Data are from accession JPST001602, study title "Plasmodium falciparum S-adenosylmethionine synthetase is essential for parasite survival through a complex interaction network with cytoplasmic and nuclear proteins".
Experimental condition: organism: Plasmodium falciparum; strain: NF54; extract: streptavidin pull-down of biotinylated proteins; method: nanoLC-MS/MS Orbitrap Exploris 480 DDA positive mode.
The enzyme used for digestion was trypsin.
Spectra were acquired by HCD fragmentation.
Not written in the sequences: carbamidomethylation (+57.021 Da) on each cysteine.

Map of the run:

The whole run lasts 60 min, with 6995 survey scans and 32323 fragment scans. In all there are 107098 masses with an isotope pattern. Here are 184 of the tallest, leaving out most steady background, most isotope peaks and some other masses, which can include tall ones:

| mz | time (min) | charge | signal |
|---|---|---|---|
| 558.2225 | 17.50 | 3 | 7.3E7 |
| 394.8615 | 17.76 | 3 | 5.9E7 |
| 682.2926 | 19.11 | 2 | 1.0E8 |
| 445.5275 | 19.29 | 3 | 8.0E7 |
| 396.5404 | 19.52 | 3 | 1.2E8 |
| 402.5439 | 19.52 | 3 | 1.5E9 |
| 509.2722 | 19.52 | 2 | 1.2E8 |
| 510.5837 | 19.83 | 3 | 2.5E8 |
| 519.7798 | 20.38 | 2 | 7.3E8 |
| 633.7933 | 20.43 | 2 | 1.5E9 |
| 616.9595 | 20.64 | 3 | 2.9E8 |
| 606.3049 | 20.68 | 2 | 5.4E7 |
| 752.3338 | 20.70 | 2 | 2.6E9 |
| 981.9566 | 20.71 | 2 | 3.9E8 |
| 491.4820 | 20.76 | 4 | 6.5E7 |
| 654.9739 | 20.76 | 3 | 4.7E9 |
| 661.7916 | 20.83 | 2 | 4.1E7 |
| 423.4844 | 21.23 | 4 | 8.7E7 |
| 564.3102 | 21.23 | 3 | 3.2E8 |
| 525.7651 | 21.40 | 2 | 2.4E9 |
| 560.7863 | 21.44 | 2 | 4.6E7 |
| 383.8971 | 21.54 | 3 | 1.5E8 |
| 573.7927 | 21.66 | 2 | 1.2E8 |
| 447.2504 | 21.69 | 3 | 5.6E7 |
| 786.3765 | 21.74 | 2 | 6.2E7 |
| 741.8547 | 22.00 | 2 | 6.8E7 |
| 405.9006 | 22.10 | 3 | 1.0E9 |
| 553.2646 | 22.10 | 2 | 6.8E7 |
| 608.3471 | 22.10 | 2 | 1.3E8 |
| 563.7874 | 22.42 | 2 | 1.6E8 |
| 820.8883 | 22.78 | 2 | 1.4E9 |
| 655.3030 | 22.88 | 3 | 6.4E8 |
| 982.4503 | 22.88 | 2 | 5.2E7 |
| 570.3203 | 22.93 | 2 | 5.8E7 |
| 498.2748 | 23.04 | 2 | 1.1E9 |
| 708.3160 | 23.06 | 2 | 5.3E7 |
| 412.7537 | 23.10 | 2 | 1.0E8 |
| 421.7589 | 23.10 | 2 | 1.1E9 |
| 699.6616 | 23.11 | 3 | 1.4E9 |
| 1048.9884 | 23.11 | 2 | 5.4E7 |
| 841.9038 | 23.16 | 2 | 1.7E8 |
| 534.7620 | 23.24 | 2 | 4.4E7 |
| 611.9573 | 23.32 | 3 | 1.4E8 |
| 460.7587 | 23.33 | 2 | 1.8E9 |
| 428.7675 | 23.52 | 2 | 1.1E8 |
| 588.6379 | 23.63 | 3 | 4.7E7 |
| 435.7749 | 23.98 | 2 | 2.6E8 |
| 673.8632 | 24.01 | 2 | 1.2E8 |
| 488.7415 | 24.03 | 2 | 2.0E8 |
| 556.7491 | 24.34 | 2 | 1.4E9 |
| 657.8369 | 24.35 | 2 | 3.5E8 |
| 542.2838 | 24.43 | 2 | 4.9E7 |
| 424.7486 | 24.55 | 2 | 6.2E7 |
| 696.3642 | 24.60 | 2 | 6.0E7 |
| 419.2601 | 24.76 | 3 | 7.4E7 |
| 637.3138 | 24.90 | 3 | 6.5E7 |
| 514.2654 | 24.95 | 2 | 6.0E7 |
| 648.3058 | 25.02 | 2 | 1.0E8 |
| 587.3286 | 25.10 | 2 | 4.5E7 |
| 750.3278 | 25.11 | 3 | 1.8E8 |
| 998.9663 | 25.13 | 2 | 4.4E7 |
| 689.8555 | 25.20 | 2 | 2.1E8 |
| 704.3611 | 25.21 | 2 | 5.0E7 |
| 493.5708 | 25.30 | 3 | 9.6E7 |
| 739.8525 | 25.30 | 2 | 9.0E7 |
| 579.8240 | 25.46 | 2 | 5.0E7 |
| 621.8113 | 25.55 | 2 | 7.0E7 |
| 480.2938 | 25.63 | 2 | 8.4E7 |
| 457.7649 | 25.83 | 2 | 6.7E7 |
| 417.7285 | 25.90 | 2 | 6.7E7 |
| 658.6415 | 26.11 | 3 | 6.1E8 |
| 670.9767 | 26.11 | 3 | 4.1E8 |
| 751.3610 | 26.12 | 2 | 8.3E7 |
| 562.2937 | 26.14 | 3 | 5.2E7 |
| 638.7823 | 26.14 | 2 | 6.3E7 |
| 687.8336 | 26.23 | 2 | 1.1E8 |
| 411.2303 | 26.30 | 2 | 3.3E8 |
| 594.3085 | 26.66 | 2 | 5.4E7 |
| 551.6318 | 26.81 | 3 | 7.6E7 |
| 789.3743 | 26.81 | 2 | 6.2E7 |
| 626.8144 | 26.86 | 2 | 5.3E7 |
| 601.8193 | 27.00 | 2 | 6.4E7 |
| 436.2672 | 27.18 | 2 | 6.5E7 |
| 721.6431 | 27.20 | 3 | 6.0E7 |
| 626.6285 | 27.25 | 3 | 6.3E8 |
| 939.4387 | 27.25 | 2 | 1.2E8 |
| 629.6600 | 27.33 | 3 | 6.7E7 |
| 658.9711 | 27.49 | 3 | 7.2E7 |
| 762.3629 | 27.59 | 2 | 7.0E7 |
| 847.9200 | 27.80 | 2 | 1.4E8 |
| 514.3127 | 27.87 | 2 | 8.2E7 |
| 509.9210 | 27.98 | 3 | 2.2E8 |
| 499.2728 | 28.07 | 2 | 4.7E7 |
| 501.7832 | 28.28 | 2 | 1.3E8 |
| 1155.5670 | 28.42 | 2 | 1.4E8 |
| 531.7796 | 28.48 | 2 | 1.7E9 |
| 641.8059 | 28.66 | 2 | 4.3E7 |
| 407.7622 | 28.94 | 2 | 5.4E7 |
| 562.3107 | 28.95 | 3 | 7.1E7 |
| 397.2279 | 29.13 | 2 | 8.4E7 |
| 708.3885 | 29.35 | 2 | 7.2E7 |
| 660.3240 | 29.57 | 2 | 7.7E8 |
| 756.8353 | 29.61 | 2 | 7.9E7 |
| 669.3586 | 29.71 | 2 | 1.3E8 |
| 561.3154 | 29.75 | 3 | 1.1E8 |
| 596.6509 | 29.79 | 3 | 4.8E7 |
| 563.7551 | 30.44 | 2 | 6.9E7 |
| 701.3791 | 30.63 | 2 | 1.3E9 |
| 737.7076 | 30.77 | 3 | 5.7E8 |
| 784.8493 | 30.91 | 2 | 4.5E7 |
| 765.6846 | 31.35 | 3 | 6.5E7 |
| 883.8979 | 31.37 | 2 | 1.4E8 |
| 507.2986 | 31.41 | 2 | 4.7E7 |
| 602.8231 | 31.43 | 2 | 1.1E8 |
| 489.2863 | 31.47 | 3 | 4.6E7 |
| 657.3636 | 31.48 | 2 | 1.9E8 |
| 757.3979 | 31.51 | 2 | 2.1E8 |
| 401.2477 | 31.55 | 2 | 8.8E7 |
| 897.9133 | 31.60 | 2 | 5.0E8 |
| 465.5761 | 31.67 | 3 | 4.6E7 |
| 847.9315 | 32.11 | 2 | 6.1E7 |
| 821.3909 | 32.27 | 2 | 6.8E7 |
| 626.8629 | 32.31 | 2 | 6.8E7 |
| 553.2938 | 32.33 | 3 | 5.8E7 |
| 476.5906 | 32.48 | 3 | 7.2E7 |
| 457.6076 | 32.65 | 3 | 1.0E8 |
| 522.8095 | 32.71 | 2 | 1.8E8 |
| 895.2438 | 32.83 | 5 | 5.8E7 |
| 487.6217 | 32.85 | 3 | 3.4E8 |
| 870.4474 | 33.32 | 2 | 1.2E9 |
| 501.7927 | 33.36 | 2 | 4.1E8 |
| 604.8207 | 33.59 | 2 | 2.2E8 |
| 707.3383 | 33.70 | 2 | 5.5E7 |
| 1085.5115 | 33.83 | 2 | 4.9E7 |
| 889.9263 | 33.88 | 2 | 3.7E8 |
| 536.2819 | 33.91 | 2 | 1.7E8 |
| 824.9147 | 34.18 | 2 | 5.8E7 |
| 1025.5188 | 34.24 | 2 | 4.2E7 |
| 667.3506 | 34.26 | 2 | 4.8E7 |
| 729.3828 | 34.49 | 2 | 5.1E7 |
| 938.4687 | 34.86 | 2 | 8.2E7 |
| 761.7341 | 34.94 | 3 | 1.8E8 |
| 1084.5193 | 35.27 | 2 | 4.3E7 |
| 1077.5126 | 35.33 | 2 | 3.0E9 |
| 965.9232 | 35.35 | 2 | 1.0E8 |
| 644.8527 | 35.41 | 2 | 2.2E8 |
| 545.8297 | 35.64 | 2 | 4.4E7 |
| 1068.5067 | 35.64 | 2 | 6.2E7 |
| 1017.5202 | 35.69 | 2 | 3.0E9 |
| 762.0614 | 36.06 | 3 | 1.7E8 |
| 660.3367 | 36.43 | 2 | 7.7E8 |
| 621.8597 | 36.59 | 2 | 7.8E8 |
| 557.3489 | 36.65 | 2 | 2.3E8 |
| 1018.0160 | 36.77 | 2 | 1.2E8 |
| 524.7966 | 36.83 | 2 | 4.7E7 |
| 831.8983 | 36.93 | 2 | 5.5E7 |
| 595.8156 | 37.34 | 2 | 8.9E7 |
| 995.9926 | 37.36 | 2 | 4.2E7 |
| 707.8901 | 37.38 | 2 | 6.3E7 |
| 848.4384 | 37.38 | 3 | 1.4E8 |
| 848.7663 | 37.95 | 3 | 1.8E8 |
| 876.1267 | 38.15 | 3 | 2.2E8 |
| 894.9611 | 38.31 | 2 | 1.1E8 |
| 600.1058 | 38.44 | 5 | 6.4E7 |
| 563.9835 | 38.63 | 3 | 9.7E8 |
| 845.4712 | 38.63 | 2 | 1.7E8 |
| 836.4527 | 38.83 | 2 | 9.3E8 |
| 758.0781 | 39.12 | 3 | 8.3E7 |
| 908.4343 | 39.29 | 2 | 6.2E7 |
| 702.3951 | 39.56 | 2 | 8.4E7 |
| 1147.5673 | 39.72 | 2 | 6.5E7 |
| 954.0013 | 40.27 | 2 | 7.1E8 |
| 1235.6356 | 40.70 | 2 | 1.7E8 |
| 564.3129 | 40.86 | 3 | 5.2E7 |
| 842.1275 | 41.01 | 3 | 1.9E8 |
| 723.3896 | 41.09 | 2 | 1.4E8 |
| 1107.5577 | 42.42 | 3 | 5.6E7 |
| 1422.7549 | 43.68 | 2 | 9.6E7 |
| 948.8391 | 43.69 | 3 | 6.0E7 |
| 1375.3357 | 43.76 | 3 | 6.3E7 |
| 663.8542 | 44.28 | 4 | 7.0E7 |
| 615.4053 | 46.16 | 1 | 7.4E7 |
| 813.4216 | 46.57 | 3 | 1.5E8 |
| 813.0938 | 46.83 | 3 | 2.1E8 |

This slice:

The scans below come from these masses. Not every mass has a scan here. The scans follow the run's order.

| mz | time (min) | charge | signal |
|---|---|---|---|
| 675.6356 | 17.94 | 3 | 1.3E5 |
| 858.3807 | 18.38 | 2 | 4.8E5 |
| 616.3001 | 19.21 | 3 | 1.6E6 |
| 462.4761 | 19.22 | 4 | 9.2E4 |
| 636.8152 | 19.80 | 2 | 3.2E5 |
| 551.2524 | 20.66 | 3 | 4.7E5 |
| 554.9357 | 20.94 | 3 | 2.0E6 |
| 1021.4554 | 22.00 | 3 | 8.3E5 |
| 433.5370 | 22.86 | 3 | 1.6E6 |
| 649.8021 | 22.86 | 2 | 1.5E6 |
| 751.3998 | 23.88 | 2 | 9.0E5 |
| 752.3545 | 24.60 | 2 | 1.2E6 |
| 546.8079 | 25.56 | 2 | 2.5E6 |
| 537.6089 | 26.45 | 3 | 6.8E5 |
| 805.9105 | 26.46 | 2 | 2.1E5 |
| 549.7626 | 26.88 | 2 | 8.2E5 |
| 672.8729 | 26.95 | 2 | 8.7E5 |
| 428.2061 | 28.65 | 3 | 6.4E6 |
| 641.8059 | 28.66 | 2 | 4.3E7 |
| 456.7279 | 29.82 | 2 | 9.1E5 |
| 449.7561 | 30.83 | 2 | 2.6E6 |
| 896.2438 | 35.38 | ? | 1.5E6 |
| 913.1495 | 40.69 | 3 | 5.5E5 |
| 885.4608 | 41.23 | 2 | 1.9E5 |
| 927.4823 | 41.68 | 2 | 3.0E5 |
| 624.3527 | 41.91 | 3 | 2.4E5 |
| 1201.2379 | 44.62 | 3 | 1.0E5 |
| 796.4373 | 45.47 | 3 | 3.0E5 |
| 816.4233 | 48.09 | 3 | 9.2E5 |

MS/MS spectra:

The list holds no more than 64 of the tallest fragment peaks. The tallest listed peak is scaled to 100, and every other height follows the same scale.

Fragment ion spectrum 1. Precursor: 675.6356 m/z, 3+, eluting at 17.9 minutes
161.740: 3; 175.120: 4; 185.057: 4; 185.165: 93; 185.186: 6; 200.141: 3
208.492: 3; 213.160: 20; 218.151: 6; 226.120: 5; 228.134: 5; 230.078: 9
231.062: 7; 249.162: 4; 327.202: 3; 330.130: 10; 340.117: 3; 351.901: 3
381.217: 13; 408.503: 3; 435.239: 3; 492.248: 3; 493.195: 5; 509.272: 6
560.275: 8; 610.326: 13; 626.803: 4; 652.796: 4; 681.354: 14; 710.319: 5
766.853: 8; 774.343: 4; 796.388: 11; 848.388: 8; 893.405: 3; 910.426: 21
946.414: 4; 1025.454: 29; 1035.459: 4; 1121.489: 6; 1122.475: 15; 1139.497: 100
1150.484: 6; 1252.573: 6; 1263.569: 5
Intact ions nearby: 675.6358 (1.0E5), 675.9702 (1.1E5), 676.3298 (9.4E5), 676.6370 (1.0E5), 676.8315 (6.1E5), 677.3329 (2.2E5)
Putative peptide: DDVYIDKETHTNDMSNK
Match probability: 0.90
Annotated peaks: y8 (946.414), y11(2+) +KET (652.796), y12(2+) +D (710.319), y13(2+) +I (766.853), y14(2+) +Y (848.388), b2 +DD (231.062), b3 +V (330.130), b4 +Y (493.195)
Probably co-isolated: VINDNDATQYAK [z=2] - b2 (213.160), y2 (218.151), b3 (327.202), y3 (381.217), y4 (509.272), y5 (610.326), y6 (681.354), y7 (796.388), y8 (910.426), y9 (1025.454), y10 (1139.497)

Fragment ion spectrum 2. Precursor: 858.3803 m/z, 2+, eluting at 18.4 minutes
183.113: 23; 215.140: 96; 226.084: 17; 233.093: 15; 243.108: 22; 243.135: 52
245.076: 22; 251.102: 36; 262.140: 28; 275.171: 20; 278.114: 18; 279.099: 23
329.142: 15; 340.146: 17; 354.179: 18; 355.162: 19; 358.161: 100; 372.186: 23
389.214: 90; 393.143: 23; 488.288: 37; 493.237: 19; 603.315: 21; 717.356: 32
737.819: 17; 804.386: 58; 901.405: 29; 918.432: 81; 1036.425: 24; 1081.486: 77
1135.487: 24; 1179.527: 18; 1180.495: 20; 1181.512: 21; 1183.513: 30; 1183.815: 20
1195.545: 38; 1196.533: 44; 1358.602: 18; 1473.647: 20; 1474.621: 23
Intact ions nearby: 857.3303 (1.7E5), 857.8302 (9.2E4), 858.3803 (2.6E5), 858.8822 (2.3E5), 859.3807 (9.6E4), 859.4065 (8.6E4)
Putative peptide: LEDYNYNSNDVNQK
Match probability: 0.99
Annotated peaks: y2 +QK (275.171), y3 +N (389.214), y4 +V (488.288), y5 +D (603.315), y6 +N (717.356), y7 +S (804.386), y8 +N (918.432), y9 +Y (1081.486), y10 +N (1195.545), y11 +Y (1358.602), y12 +D (1473.647), b2 +LE (243.135), b3 +D (358.161), y3-NH3 (372.186), y8-NH3 (901.405), b3-H2O (340.146), a2 (215.140), internal NQ (243.108), internal ED (245.076), internal DY-CO (251.102), internal YN (278.114), internal DY (279.099), internal DYN (393.143)

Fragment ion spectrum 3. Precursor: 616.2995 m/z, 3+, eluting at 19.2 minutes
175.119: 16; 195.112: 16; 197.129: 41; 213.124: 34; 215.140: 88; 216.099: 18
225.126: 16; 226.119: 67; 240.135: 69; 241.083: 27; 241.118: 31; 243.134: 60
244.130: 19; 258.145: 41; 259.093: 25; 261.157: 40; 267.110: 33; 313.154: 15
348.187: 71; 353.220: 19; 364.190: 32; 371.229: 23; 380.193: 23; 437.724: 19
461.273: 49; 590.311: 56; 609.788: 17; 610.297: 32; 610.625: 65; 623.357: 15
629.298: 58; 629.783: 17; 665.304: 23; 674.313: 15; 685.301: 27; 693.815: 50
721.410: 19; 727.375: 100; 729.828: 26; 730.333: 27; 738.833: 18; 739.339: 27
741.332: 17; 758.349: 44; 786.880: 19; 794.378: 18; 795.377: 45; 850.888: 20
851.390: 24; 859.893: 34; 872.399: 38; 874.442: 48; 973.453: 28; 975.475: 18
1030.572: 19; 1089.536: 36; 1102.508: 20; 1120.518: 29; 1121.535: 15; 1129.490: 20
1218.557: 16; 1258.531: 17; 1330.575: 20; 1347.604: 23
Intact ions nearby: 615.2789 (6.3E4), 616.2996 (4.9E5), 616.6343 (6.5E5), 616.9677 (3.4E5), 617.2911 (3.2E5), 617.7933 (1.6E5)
Putative peptide: KEIEEENTFHEISNK
Match probability: 0.99
Annotated peaks: y2 +NK (261.157), y3 +S (348.187), y4 +I (461.273), y5 +E (590.311), y6 +H (727.375), y6(2+) (364.190), y7 +F (874.442), y7(2+) (437.724), y8 +T (975.475), y9 +N (1089.536), y10 +E (1218.557), y10(2+) (609.788), y11 +E (1347.604), y11(2+) (674.313), y12(2+) +E (738.833), y13(2+) +I (795.377), y14(2+) +E (859.893), b2 +KE (258.145), b3 +I (371.229), b6 +EEE (758.349), b7 +N (872.399), b8 +T (973.453), b9 +F (1120.518), b10(2+) +H (629.298), b11(2+) +E (693.815), b14(2+) +ISN (850.888), y2-NH3 (244.130), y11-NH3 (1330.575), y11-H2O(2+) (665.304), y12-H2O(2+) (729.828), y12-NH3(2+) (730.333), y14-NH3(2+) (851.390), b2-H2O (240.135), b2-NH3 (241.118), b3-H2O (353.220), b6-NH3 (741.332), b9-H2O (1102.508), b11-NH3(2+) (685.301), precursor-H2O(3+) (610.297), precursor-NH3(3+) (610.625), internal EI-CO (215.140), internal NT (216.099), internal EI-H2O (225.126), internal EE-H2O (241.083), internal EI (243.134), internal EE (259.093), internal HE (267.110), internal HEI (380.193), y12(2+) isotope (739.339)

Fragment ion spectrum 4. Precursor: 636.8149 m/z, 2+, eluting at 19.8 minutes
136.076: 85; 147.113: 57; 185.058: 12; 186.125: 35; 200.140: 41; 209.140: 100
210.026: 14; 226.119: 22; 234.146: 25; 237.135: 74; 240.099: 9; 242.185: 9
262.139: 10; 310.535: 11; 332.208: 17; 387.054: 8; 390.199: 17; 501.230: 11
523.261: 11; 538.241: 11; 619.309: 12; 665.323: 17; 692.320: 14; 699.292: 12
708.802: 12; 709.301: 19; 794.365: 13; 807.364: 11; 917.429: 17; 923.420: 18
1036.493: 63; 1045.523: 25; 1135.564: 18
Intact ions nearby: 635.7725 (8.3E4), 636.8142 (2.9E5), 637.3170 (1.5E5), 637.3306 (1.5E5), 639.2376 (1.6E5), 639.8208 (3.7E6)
Putative peptide: HVLEEFQQDK
Match probability: 0.99
Annotated peaks: y1 +K (147.113), y2 +D (262.139), y3 +Q (390.199), y5 +FQ (665.323), y6 +E (794.365), y7 +E (923.420), y8 +L (1036.493), y9 +V (1135.564), b2 +HV (237.135), y4-NH3 (501.230), b3-H2O (332.208), a2 (209.140)

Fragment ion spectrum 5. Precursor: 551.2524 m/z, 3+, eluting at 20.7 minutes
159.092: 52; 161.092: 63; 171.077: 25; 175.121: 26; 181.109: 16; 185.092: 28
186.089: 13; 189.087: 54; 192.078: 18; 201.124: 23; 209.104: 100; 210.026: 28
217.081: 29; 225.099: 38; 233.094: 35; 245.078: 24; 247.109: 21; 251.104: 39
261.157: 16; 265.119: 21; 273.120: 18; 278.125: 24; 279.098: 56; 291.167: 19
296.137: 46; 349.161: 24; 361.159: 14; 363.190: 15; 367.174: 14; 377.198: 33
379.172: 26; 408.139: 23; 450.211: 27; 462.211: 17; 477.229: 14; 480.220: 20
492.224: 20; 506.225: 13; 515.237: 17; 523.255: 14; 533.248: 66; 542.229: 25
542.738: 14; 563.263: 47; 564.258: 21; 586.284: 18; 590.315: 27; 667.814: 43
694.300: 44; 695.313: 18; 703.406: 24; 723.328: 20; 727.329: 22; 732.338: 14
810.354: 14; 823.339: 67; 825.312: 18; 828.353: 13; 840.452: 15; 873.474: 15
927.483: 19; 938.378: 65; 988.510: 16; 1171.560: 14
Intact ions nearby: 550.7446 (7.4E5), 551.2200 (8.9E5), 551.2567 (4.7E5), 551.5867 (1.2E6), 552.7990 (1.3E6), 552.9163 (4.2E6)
Putative peptide: TSEYDESHLLNSEK
Match probability: 0.99
Annotated peaks: y3 +SEK (363.190), y4 +N (477.229), y5 +L (590.315), y6 +L (703.406), y7 +H (840.452), y8 +S (927.483), y10 +DE (1171.560), y10(2+) (586.284), y11(2+) +Y (667.814), y12(2+) +E (732.338), b2 +TS (189.087), y12-H2O(2+) (723.328), b2-H2O (171.077), a2 (161.092)
Probably co-isolated: YDEMADAMR [z=2] - y1 (175.121), b2 (279.098), y3 (377.198), b3 (408.139), y4 (492.224), y5 (563.263), y6 (694.300), y7 (823.339), y8 (938.378)

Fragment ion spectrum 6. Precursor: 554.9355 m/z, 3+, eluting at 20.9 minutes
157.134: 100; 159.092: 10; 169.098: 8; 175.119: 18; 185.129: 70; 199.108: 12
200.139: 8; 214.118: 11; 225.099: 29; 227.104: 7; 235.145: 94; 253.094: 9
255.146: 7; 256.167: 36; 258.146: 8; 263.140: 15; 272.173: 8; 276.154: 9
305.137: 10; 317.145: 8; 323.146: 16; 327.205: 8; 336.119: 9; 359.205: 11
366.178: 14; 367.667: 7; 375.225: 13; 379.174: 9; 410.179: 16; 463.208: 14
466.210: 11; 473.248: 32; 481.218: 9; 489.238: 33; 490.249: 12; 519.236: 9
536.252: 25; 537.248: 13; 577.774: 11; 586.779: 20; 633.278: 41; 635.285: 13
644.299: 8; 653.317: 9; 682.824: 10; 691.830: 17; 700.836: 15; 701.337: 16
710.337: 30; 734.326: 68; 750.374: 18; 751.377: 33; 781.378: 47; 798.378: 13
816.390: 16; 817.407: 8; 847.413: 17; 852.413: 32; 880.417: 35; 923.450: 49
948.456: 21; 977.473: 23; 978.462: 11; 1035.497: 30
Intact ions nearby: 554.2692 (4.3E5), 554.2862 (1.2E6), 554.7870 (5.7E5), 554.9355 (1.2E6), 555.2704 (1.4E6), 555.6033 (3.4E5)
Putative peptide: YVLDHSTITCNSPR
Match probability: 0.99
Annotated peaks: y1 +R (175.119), y2 +P (272.173), y3 +S (359.205), y4 +N (473.248), y5 +C (633.278), y5(2+) (317.145), y6 +T (734.326), y6(2+) (367.667), y7 +I (847.413), y8 +T (948.456), y9 +S (1035.497), y10(2+) +H (586.779), y11(2+) +D (644.299), y12(2+) +L (700.836), y13(2+) +V (750.374), b2 +YV (263.140), b7 (816.390), y2-NH3 (255.146), y10-H2O(2+) (577.774), y11-H2O(2+) (635.285), y12-H2O(2+) (691.830), b7-H2O (798.378), a2 (235.145), internal LDH (366.178), y12(2+) isotope (701.337)
Probably co-isolated: ALAAAGYDVEK [z=2] - b2 (185.129), b3 (256.167), y2 (276.154), b4 (327.205), y3 (375.225), y4 (490.249), y5 (653.317), y6 (710.337), y7 (781.378), y8 (852.413), y9 (923.450)

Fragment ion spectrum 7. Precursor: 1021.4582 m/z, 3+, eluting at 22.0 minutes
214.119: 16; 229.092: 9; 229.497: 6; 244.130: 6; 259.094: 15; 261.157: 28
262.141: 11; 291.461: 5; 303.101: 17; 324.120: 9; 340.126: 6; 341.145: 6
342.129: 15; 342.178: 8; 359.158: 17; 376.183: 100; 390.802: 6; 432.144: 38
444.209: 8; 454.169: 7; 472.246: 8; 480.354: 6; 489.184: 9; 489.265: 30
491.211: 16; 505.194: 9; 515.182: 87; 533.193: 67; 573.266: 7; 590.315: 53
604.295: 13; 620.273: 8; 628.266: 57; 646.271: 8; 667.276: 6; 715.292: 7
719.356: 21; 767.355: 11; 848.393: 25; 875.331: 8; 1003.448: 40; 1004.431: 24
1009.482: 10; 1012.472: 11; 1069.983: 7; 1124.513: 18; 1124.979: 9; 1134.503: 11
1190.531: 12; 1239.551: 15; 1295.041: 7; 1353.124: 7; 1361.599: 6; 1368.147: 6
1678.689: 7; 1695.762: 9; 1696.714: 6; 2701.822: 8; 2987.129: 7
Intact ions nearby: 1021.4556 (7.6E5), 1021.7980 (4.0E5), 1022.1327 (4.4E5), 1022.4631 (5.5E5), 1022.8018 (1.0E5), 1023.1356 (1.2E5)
Putative peptide: NVQNNNIENNNVDNNIDDNKYIDDNK
Match probability: 0.90
Annotated peaks: y2 +NK (261.157), y3 +D (376.183), y4 +D (491.211), y5 +I (604.295), y6 +Y (767.355), y9 +DNK (1124.513), y10 +D (1239.551), y10(2+) (620.273), y14 (1695.762), b2 +NV (214.119), b3 +Q (342.178), y2-NH3 (244.130), y3-NH3 (359.158), y17-NH3(2+) (1003.448), y19-NH3(2+) (1124.979), b6-NH3 (667.276)

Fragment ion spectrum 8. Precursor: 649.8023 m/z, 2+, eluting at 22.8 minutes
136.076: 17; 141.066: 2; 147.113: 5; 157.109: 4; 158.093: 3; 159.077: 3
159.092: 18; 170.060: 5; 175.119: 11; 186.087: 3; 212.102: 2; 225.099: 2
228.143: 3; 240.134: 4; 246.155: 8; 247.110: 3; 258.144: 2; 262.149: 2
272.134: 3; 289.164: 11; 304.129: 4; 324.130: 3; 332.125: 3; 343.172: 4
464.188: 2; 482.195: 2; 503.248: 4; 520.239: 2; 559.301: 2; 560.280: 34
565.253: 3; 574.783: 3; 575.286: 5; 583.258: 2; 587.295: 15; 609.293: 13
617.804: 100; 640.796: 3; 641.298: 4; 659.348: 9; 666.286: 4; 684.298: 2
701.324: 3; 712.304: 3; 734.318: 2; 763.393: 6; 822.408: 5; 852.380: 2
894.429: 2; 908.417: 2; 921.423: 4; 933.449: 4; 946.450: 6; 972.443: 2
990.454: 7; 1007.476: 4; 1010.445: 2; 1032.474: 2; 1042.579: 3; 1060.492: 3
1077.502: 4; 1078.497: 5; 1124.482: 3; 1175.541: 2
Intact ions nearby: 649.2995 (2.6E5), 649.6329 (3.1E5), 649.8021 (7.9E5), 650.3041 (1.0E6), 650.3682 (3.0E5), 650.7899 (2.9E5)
Putative peptide: RAPFDM[Oxidation]FENR
Match probability: 0.99
Annotated peaks: y1 +R (175.119), y2 +N (289.164), y5 +M[Oxidation]FE (712.304), b2 +RA (228.143), b5 +PFD (587.295), b6 +M[Oxidation] (734.318), b8 +FE (1010.445), b9 +N (1124.482), y1-H2O (157.109), y1-NH3 (158.093), y2-NH3 (272.134), y9-CH4SO (1078.497), b9-CH4SO (1060.492), a5 (559.301), precursor-CH4SO(2+) (617.804), precursor-H2O(2+) (640.796), precursor-NH3(2+) (641.298)

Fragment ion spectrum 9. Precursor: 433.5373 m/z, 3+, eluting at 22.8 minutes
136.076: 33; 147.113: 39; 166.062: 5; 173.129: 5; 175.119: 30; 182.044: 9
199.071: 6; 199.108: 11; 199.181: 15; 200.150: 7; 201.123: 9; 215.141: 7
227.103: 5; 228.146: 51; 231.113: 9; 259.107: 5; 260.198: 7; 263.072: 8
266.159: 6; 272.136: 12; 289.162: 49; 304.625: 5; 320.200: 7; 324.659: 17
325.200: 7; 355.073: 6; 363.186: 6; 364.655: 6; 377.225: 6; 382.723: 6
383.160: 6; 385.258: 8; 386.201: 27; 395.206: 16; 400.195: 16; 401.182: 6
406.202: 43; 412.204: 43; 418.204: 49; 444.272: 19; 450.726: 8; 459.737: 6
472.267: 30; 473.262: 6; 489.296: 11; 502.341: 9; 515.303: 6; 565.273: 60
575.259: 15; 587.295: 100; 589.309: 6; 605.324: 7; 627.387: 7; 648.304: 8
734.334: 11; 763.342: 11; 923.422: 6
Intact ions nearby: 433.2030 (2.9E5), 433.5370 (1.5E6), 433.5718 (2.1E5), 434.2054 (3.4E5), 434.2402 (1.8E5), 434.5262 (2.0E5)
The same neutral mass as scan 8, at another charge and at about the same time. Recurring here: that scan's b2, b5, b6, y1 and y2.
Putative peptide: RAPFDM[Oxidation]FENR
Match probability: 0.99
Annotated peaks: y1 +R (175.119), y2 +N (289.162), y3 +E (418.204), y4 +F (565.273), b2 +RA (228.146), b3 +P (325.200), b4 +F (472.267), b5 +D (587.295), b6 +M[Oxidation] (734.334), y2-NH3 (272.136), y3-H2O (400.195), y3-NH3 (401.182), y6-CH4SO (763.342), a2 (200.150), a4 (444.272), precursor-CH4SO(3+) (412.204), internal DM[Oxidation] (263.072)

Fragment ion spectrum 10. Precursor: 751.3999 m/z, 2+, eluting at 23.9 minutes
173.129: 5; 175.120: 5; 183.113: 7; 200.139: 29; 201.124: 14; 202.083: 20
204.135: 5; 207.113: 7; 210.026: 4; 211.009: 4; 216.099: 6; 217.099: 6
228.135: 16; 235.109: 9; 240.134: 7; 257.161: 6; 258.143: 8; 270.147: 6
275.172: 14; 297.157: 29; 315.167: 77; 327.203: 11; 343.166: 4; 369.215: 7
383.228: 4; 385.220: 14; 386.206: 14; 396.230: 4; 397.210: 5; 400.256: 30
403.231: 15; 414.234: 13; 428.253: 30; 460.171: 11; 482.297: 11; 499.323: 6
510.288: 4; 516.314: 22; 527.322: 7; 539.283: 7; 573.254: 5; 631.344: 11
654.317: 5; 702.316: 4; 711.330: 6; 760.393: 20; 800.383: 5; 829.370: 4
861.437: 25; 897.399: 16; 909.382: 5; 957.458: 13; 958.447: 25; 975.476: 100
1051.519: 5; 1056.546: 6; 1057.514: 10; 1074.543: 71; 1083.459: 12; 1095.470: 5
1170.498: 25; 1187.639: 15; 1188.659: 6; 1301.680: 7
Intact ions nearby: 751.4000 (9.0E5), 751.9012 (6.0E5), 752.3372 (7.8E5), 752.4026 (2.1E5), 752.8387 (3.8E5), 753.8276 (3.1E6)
Putative peptide: LSNLVNTEDIQQK
Match probability: 0.99
Annotated peaks: y2 +QK (275.172), y3 +Q (403.231), y4 +I (516.314), y5 +D (631.344), y6 +E (760.393), y7 +T (861.437), y8 +N (975.476), y9 +V (1074.543), y10 +L (1187.639), y11 +N (1301.680), b2 +LS (201.124), b3 +N (315.167), b4 +L (428.253), b5 +V (527.322), y2-H2O (257.161), y2-NH3 (258.143), y3-H2O (385.220), y3-NH3 (386.206), y8-H2O (957.458), y8-NH3 (958.447), y9-H2O (1056.546), y9-NH3 (1057.514), b2-H2O (183.113), b3-H2O (297.157), b5-NH3 (510.288), a2 (173.129), a4 (400.256), a5 (499.323), internal NL-CO (200.139), internal SN (202.083), internal NT (216.099), internal NL (228.135), internal NLV (327.203), internal SNLV (414.234), internal NTED (460.171)
Probably co-isolated: FSVSGEGEGDATYGK [z=2] - y2 (204.135), b2 (235.109), y5 (539.283), y6 (654.317), y7 (711.330), y9 (897.399), y11 (1083.459), y12 (1170.498)

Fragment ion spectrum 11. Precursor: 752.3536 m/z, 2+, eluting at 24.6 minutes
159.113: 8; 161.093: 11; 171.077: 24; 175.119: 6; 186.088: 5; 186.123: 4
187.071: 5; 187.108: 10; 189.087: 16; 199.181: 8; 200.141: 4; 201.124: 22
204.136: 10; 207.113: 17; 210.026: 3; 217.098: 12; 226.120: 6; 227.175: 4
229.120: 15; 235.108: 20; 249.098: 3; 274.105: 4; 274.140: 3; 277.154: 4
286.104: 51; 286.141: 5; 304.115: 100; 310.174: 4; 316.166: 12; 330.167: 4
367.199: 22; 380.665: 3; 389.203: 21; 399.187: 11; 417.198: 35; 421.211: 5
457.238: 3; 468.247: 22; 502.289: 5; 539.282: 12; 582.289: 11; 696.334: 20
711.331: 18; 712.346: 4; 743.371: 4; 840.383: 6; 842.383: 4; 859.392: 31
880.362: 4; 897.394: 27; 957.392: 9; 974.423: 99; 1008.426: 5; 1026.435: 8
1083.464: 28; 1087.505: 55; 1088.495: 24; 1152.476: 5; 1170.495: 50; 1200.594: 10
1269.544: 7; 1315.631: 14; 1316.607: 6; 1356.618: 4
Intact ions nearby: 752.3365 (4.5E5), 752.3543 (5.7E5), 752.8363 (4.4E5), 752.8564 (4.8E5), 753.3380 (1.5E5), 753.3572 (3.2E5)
Putative peptide: STDLIDYNNTGYK
Match probability: 0.99
Annotated peaks: y2 +YK (310.174), y3 +G (367.199), y4 +T (468.247), y5 +N (582.289), y6 +N (696.334), y7 +Y (859.392), y8 +D (974.423), y9 +I (1087.505), y10 +L (1200.594), y11 +D (1315.631), b2 +ST (189.087), b3 +D (304.115), b4 +L (417.198), y8-NH3 (957.392), b2-H2O (171.077), b3-H2O (286.104), b4-H2O (399.187), a2 (161.093), a4 (389.203), internal LI-CO (199.181), internal DL-CO (201.124), internal LI (227.175), internal DL (229.120), internal TDL (330.167)
Probably co-isolated: FSVSGEGEGDATYGK [z=2] - y2 (204.136), b2 (235.108), b4 (421.211), y5 (539.282), y7 (711.331), y9 (897.394), y10 (1026.435), y11 (1083.464), y12 (1170.495)

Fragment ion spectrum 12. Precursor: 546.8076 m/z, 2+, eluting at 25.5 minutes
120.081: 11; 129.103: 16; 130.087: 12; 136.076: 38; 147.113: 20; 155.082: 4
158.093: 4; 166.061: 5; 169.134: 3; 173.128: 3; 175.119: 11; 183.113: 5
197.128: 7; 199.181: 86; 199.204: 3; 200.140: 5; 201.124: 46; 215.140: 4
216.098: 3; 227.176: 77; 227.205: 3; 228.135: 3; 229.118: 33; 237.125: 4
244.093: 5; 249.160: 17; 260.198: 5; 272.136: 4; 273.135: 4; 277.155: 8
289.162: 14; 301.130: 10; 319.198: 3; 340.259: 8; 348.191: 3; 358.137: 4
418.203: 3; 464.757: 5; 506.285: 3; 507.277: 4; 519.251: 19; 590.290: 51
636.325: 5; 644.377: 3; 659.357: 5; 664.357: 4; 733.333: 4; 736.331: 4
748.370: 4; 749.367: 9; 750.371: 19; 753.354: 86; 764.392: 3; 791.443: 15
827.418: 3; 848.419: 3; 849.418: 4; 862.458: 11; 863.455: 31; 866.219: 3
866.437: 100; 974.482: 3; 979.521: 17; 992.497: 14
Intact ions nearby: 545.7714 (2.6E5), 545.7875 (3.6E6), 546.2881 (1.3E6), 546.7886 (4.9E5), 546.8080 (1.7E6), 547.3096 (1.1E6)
Putative peptide: ILLYATENR
Match probability: 0.99
Annotated peaks: y1 +R (175.119), y2 +N (289.162), y3 +E (418.203), y4 +T (519.251), y5 +A (590.290), y6 +Y (753.354), y7 +L (866.437), y8 +L (979.521), b2 +IL (227.176), b3 +L (340.259), y1-NH3 (158.093), y2-NH3 (272.136), y6-NH3 (736.331), y7-H2O (848.419), y7-NH3 (849.418), a2 (199.181), internal EN-CO (216.098), internal EN (244.093), internal LY-CO (249.160), internal LY (277.155), internal LYA (348.191), imm Y (136.076)

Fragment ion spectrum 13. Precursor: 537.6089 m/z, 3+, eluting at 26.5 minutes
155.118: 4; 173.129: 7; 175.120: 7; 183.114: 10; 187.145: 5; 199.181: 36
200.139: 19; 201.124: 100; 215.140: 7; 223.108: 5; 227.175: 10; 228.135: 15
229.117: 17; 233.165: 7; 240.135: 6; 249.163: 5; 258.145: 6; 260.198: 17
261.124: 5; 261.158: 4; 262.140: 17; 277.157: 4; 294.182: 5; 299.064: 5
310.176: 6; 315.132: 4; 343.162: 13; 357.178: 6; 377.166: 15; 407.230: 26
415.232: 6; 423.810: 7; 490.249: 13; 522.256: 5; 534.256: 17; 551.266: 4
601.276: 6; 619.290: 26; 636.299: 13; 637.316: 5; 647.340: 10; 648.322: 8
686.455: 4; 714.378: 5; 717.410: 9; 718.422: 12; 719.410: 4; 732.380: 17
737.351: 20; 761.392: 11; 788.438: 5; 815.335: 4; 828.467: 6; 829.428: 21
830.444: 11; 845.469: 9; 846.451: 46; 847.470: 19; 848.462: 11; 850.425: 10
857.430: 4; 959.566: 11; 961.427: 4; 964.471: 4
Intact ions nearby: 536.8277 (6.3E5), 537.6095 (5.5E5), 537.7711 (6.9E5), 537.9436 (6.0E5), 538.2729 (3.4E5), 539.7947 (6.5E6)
Putative peptide: KEEFINITNDPYK
Match probability: 0.99
Annotated peaks: y2 +YK (310.176), y3 +P (407.230), y4 +D (522.256), y5 +N (636.299), y6 +T (737.351), y7 +I (850.425), y8 +N (964.471), b2 +KE (258.145), b4 +EF (534.256), b5 +I (647.340), b2-H2O (240.135)
Probably co-isolated: DLNIEIDDK [z=2] - b2 (229.117), y2 (262.140), b3 (343.162), y3 (377.166), y4 (490.249), y5 (619.290), y6 (732.380)

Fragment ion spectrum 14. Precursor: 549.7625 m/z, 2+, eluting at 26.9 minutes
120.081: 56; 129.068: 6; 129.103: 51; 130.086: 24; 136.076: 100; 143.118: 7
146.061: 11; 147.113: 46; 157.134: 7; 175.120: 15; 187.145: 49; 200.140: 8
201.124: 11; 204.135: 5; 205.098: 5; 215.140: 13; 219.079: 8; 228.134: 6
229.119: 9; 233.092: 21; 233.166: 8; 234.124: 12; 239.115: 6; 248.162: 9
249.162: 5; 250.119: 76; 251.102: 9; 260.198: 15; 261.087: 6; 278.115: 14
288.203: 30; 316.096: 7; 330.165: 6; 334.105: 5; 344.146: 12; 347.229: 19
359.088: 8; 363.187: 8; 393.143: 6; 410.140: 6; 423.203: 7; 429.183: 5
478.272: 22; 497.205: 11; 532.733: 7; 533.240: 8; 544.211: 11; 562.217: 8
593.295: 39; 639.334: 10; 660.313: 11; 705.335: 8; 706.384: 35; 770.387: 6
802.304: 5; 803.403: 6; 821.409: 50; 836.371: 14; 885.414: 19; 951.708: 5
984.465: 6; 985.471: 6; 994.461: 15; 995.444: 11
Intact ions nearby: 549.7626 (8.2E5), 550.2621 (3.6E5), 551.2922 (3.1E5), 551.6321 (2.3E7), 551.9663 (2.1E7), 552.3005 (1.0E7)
Putative peptide: NYDIDMSIK
Match probability: 0.99
Annotated peaks: y1 +K (147.113), y2 +I (260.198), y3 +S (347.229), y4 +M (478.272), y5 +D (593.295), y6 +I (706.384), y7 +D (821.409), y8 +Y (984.465), b2 +NY (278.115), b3 +D (393.143), y1-H2O (129.103), y1-NH3 (130.086), y7-H2O (803.403), b2-NH3 (261.087), a2 (250.119), internal SI (201.124), internal MS (219.079), internal DI (229.119), internal DID (344.146), imm Y (136.076), y8 isotope (985.471)

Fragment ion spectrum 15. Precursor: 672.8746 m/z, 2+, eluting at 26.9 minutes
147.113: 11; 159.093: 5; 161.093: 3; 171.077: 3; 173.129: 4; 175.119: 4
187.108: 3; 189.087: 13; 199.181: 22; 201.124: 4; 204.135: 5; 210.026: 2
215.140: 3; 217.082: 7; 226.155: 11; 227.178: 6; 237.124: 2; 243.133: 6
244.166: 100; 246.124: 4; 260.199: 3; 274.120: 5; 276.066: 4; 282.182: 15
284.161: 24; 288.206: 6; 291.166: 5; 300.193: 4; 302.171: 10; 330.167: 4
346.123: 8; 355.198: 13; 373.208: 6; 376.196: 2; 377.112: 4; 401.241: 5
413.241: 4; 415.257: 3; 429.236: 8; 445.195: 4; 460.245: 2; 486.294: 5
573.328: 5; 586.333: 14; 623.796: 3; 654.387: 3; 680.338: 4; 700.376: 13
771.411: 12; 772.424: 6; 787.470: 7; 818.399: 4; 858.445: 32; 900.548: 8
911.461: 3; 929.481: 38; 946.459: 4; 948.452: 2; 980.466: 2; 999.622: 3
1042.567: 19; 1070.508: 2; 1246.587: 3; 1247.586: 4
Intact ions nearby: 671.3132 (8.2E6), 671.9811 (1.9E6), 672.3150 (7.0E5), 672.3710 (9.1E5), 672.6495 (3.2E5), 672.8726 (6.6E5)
Putative peptide: TSILASANPINSR as its M+1 isotope
Match probability: 0.90
Annotated peaks: y1 +R (175.119), y3 +NS (376.196), y5 +PI (586.333), y6 +N (700.376), y7 +A (771.411), y8 +S (858.445), y9 +A (929.481), y10 +L (1042.567), b2 +TS (189.087), b3 +I (302.171), b4 +L (415.257), b5 +A (486.294), b6 +S (573.328), b2-H2O (171.077), b3-H2O (284.161), a2 (161.093)

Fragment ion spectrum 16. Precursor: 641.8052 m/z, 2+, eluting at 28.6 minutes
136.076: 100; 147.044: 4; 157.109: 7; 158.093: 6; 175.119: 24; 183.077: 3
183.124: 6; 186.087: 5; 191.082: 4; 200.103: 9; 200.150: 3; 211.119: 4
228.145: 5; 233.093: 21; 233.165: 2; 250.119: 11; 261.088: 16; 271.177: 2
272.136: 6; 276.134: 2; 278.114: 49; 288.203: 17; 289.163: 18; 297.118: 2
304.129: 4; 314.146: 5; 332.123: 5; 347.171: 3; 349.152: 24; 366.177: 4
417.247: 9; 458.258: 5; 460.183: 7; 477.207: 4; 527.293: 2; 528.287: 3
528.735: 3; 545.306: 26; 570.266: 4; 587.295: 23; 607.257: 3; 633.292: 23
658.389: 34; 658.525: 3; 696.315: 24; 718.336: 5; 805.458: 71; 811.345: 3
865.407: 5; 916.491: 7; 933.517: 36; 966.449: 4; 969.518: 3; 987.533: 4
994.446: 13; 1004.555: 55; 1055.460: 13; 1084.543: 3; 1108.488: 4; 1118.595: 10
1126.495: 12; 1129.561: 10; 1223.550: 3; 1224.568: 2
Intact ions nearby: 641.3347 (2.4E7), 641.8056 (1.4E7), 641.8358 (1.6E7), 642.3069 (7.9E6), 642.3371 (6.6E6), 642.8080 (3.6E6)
Against scan 8, this peptide measures about 15.99 Da lighter. The peaks in common include that scan's b2, b5, y1 and y2. Shifted by that mass: that scan's b6 to 718.336, b8 to 994.446, b9 to 1108.488, y5 to 696.315.
Putative peptide: RAPFDMFENR
Match probability: 0.99
Annotated peaks: y1 +R (175.119), y2 +N (289.163), y5 +MFE (696.315), y6 +D (811.345), y8 +PF (1055.460), y9 +A (1126.495), b2 +RA (228.145), b5 +PFD (587.295), b6 +M (718.336), b7 +F (865.407), b8 +E (994.446), b9 +N (1108.488), y1-H2O (157.109), y1-NH3 (158.093), y2-NH3 (272.136), b2-NH3 (211.119), b5-NH3 (570.266), a2 (200.150), a8 (966.449), precursor-NH3(2+) (633.292)
Probably co-isolated: YNAQFIQEIR [z=2] - b2 (278.114), y2 (288.203), b3 (349.152), y3 (417.247), b4 (477.207), y4 (545.306), y5 (658.389), y6 (805.458), y7 (933.517), y8 (1004.555), y9 (1118.595)

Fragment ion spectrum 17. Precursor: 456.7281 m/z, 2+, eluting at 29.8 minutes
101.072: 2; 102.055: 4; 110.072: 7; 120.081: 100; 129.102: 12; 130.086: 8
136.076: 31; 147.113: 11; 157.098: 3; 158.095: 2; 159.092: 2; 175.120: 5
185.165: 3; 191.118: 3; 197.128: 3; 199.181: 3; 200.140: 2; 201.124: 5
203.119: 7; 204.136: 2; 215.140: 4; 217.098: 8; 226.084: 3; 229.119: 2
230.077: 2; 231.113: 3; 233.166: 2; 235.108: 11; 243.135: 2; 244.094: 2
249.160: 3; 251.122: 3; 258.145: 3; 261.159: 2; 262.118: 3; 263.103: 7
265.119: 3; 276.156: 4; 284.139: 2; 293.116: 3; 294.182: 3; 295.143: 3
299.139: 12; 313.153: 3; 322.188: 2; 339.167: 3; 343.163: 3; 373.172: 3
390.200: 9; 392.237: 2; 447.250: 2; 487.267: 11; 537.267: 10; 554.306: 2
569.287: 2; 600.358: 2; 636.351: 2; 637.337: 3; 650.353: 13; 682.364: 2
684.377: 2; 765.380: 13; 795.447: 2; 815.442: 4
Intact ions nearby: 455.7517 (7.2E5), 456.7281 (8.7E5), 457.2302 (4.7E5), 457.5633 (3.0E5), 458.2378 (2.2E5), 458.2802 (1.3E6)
Putative peptide: FDLFNEK
Match probability: 0.99
Annotated peaks: y1 +K (147.113), y2 +E (276.156), y3 +N (390.200), y4 +F (537.267), y5 +L (650.353), y6 +D (765.380), b2 +FD (263.103), y1-H2O (129.102), y1-NH3 (130.086), y2-H2O (258.145), y3-NH3 (373.172), a2 (235.108), internal DL-CO (201.124), internal NE-H2O (226.084), internal DL (229.119), internal LF-CO (233.166), internal NE (244.094), internal LF (261.159), internal FN (262.118), imm E (102.055), imm F (120.081)

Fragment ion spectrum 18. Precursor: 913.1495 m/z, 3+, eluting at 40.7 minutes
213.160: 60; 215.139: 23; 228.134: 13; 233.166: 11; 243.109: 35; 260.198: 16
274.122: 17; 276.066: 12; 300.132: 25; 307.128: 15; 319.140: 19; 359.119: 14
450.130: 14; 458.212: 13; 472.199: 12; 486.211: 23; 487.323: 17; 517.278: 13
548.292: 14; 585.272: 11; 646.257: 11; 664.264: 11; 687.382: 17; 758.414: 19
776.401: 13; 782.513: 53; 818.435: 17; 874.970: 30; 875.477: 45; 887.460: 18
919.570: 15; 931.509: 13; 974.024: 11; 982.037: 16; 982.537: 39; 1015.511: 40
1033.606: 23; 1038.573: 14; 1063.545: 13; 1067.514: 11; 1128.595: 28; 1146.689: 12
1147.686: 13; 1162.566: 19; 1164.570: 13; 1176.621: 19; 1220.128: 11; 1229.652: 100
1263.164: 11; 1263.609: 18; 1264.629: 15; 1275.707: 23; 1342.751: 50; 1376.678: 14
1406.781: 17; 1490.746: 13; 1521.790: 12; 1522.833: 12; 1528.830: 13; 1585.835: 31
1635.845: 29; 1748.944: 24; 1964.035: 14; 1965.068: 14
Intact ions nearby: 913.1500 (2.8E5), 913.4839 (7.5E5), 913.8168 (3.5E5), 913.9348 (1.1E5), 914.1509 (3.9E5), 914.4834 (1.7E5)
Putative peptide: IVSSDCITILNDMEINHPVVNILK
Match probability: 0.99
Annotated peaks: y2 +LK (260.198), y4 +NI (487.323), y7 +PVV (782.513), y8 +H (919.570), y9 +N (1033.606), y10 +I (1146.689), y12 +ME (1406.781), y13 +D (1521.790), y14 +N (1635.845), y14(2+) (818.435), y15 +L (1748.944), y15(2+) (874.970), y16(2+) +I (931.509), y17(2+) +T (982.037), y18(2+) +I (1038.573), y22(2+) (1263.164), b2 +IV (213.160), b19-H2O(2+) (1067.514), internal SSDC (450.130), y15(2+) isotope (875.477), y10 isotope (1147.686)

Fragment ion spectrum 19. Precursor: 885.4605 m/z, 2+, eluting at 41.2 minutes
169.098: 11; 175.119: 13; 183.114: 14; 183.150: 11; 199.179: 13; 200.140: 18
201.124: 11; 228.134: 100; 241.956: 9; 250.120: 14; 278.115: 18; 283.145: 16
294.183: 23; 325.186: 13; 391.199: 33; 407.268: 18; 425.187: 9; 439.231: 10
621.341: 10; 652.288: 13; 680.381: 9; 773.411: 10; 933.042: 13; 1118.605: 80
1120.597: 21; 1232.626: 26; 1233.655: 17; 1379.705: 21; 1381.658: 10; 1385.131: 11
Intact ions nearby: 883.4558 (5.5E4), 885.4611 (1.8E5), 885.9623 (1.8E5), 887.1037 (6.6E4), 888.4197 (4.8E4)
Putative peptide: INYFNPLNNCILFK
Match probability: 0.99
Annotated peaks: y2 +FK (294.183), y3 +L (407.268), y5 +CI (680.381), y9 (1118.605), y10 +N (1232.626), y11 +F (1379.705), b2 +IN (228.134), b3 +Y (391.199), a2 (200.140), internal NY-CO (250.120), internal NY (278.115), internal NPL (325.186), internal NPLN (439.231)

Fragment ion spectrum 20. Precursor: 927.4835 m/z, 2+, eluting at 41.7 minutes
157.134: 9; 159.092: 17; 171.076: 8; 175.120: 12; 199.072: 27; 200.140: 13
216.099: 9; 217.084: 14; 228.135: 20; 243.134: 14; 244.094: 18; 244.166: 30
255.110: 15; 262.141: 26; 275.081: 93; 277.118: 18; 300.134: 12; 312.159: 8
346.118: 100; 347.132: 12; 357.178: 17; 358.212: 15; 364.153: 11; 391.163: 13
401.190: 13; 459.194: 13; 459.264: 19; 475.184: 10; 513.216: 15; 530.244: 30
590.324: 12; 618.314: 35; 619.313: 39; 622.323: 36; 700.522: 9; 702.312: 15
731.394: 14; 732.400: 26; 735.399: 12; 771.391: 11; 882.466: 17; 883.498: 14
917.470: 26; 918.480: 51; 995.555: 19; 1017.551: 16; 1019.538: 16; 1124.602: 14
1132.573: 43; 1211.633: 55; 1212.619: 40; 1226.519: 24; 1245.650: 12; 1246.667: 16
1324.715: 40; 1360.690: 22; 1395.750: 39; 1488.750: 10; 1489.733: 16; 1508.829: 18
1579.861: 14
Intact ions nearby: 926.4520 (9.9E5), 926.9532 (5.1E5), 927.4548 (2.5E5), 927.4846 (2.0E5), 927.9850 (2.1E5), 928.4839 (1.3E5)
Putative peptide: NCALALSEIFIYTNPK
Match probability: 0.99
Annotated peaks: y2 +PK (244.166), y3 +N (358.212), y4 +T (459.264), y5 +Y (622.323), y6 +I (735.399), y7 +F (882.466), y8 +I (995.555), y9 +E (1124.602), y10 +S (1211.633), y11 +L (1324.715), y12 +A (1395.750), y13 +L (1508.829), y14 +A (1579.861), b2 +NC (275.081), b3 +A (346.118), b4 +L (459.194), b5 +A (530.244), b5-NH3 (513.216), precursor-H2O(2+) (918.480), internal TN (216.099), internal EI (243.134)
Probably co-isolated: ESFENLDVWINEIDK [z=2] - b2 (217.084), y2 (262.141), b3 (364.153), y5 (618.314), y6 (731.394), y7 (917.470)

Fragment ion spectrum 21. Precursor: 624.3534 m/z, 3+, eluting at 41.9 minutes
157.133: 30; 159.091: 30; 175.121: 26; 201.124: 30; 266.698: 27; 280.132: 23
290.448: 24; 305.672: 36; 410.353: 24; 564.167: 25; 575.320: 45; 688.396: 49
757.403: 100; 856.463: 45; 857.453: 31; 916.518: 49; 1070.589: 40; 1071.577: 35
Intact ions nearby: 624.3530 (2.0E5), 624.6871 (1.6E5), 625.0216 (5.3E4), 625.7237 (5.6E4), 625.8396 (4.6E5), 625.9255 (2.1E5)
Putative peptide: IRNEPFVVDILNSLNK
Match probability: 0.90
Annotated peaks: y5 (575.320), y6 +L (688.396), y8 +DI (916.518), b5(2+) (305.672), b6 +F (757.403), b7 +V (856.463), internal SL (201.124)

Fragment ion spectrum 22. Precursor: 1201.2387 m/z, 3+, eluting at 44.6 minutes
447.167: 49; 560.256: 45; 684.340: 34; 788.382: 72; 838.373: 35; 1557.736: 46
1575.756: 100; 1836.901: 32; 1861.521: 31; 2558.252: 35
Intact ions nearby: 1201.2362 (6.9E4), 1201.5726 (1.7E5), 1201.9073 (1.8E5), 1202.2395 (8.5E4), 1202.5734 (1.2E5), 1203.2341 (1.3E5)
Putative peptide: SMNNIYNVNNINNIFNFPADLNNLYNNHYK
Match probability: 0.60
Annotated peaks: y6 (838.373), y13 (1575.756), y13(2+) (788.382), y15 +NF (1836.901), b4 (447.167), b5 +I (560.256), y13-H2O (1557.736)

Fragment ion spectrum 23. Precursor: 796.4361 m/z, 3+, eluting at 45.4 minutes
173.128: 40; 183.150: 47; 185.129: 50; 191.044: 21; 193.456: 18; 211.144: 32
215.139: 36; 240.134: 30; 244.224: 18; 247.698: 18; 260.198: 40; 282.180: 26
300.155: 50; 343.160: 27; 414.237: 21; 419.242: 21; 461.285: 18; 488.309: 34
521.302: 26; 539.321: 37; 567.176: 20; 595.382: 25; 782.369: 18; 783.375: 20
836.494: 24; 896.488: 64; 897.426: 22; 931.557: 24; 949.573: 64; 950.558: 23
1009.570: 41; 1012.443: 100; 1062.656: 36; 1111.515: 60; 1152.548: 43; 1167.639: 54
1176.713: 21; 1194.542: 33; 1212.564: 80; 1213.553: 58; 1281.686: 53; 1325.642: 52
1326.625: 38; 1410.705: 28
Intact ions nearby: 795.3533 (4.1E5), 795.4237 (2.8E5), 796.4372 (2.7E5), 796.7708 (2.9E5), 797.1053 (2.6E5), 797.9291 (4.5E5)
Putative peptide: EKPLAPLSLIITVDDTCNFLK
Match probability: 0.99
Annotated peaks: y2 +LK (260.198), y7 (897.426), y8 +D (1012.443), y9 +V (1111.515), y10 +T (1212.564), y11 +I (1325.642), b5 (539.321), b8 +PLS (836.494), b9 +L (949.573), b10 +I (1062.656), y10-H2O (1194.542), b2-H2O (240.134), b9-H2O (931.557), internal PLA (282.180)

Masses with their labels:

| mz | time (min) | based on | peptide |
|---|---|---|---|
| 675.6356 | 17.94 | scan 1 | DDVYIDKETHTNDMSNK |
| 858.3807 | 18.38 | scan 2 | LEDYNYNSNDVNQK |
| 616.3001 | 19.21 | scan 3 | KEIEEENTFHEISNK |
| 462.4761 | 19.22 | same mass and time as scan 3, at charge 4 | KEIEEENTFHEISNK |
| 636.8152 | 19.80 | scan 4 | HVLEEFQQDK |
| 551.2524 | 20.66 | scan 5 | TSEYDESHLLNSEK |
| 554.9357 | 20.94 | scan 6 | YVLDHSTITCNSPR |
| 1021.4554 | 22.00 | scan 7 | NVQNNNIENNNVDNNIDDNKYIDDNK |
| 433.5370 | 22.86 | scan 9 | RAPFDM[Oxidation]FENR |
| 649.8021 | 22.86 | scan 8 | RAPFDM[Oxidation]FENR |
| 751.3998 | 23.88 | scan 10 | LSNLVNTEDIQQK |
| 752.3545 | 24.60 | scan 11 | STDLIDYNNTGYK |
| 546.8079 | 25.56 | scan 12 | ILLYATENR |
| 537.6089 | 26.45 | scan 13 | KEEFINITNDPYK |
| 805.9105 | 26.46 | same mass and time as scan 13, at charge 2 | KEEFINITNDPYK |
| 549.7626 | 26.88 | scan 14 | NYDIDMSIK |
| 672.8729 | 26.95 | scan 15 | TSILASANPINSR as its M+1 isotope |
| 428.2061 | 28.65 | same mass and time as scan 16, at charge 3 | RAPFDMFENR |
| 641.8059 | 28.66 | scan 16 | RAPFDMFENR |
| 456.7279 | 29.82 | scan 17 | FDLFNEK |
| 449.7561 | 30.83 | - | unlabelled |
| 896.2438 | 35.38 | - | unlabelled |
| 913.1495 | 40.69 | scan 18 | IVSSDCITILNDMEINHPVVNILK |
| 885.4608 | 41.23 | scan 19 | INYFNPLNNCILFK |
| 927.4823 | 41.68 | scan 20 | NCALALSEIFIYTNPK |
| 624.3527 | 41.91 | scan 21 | IRNEPFVVDILNSLNK |
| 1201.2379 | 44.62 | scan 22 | SMNNIYNVNNINNIFNFPADLNNLYNNHYK (uncertain) |
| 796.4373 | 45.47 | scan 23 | EKPLAPLSLIITVDDTCNFLK |
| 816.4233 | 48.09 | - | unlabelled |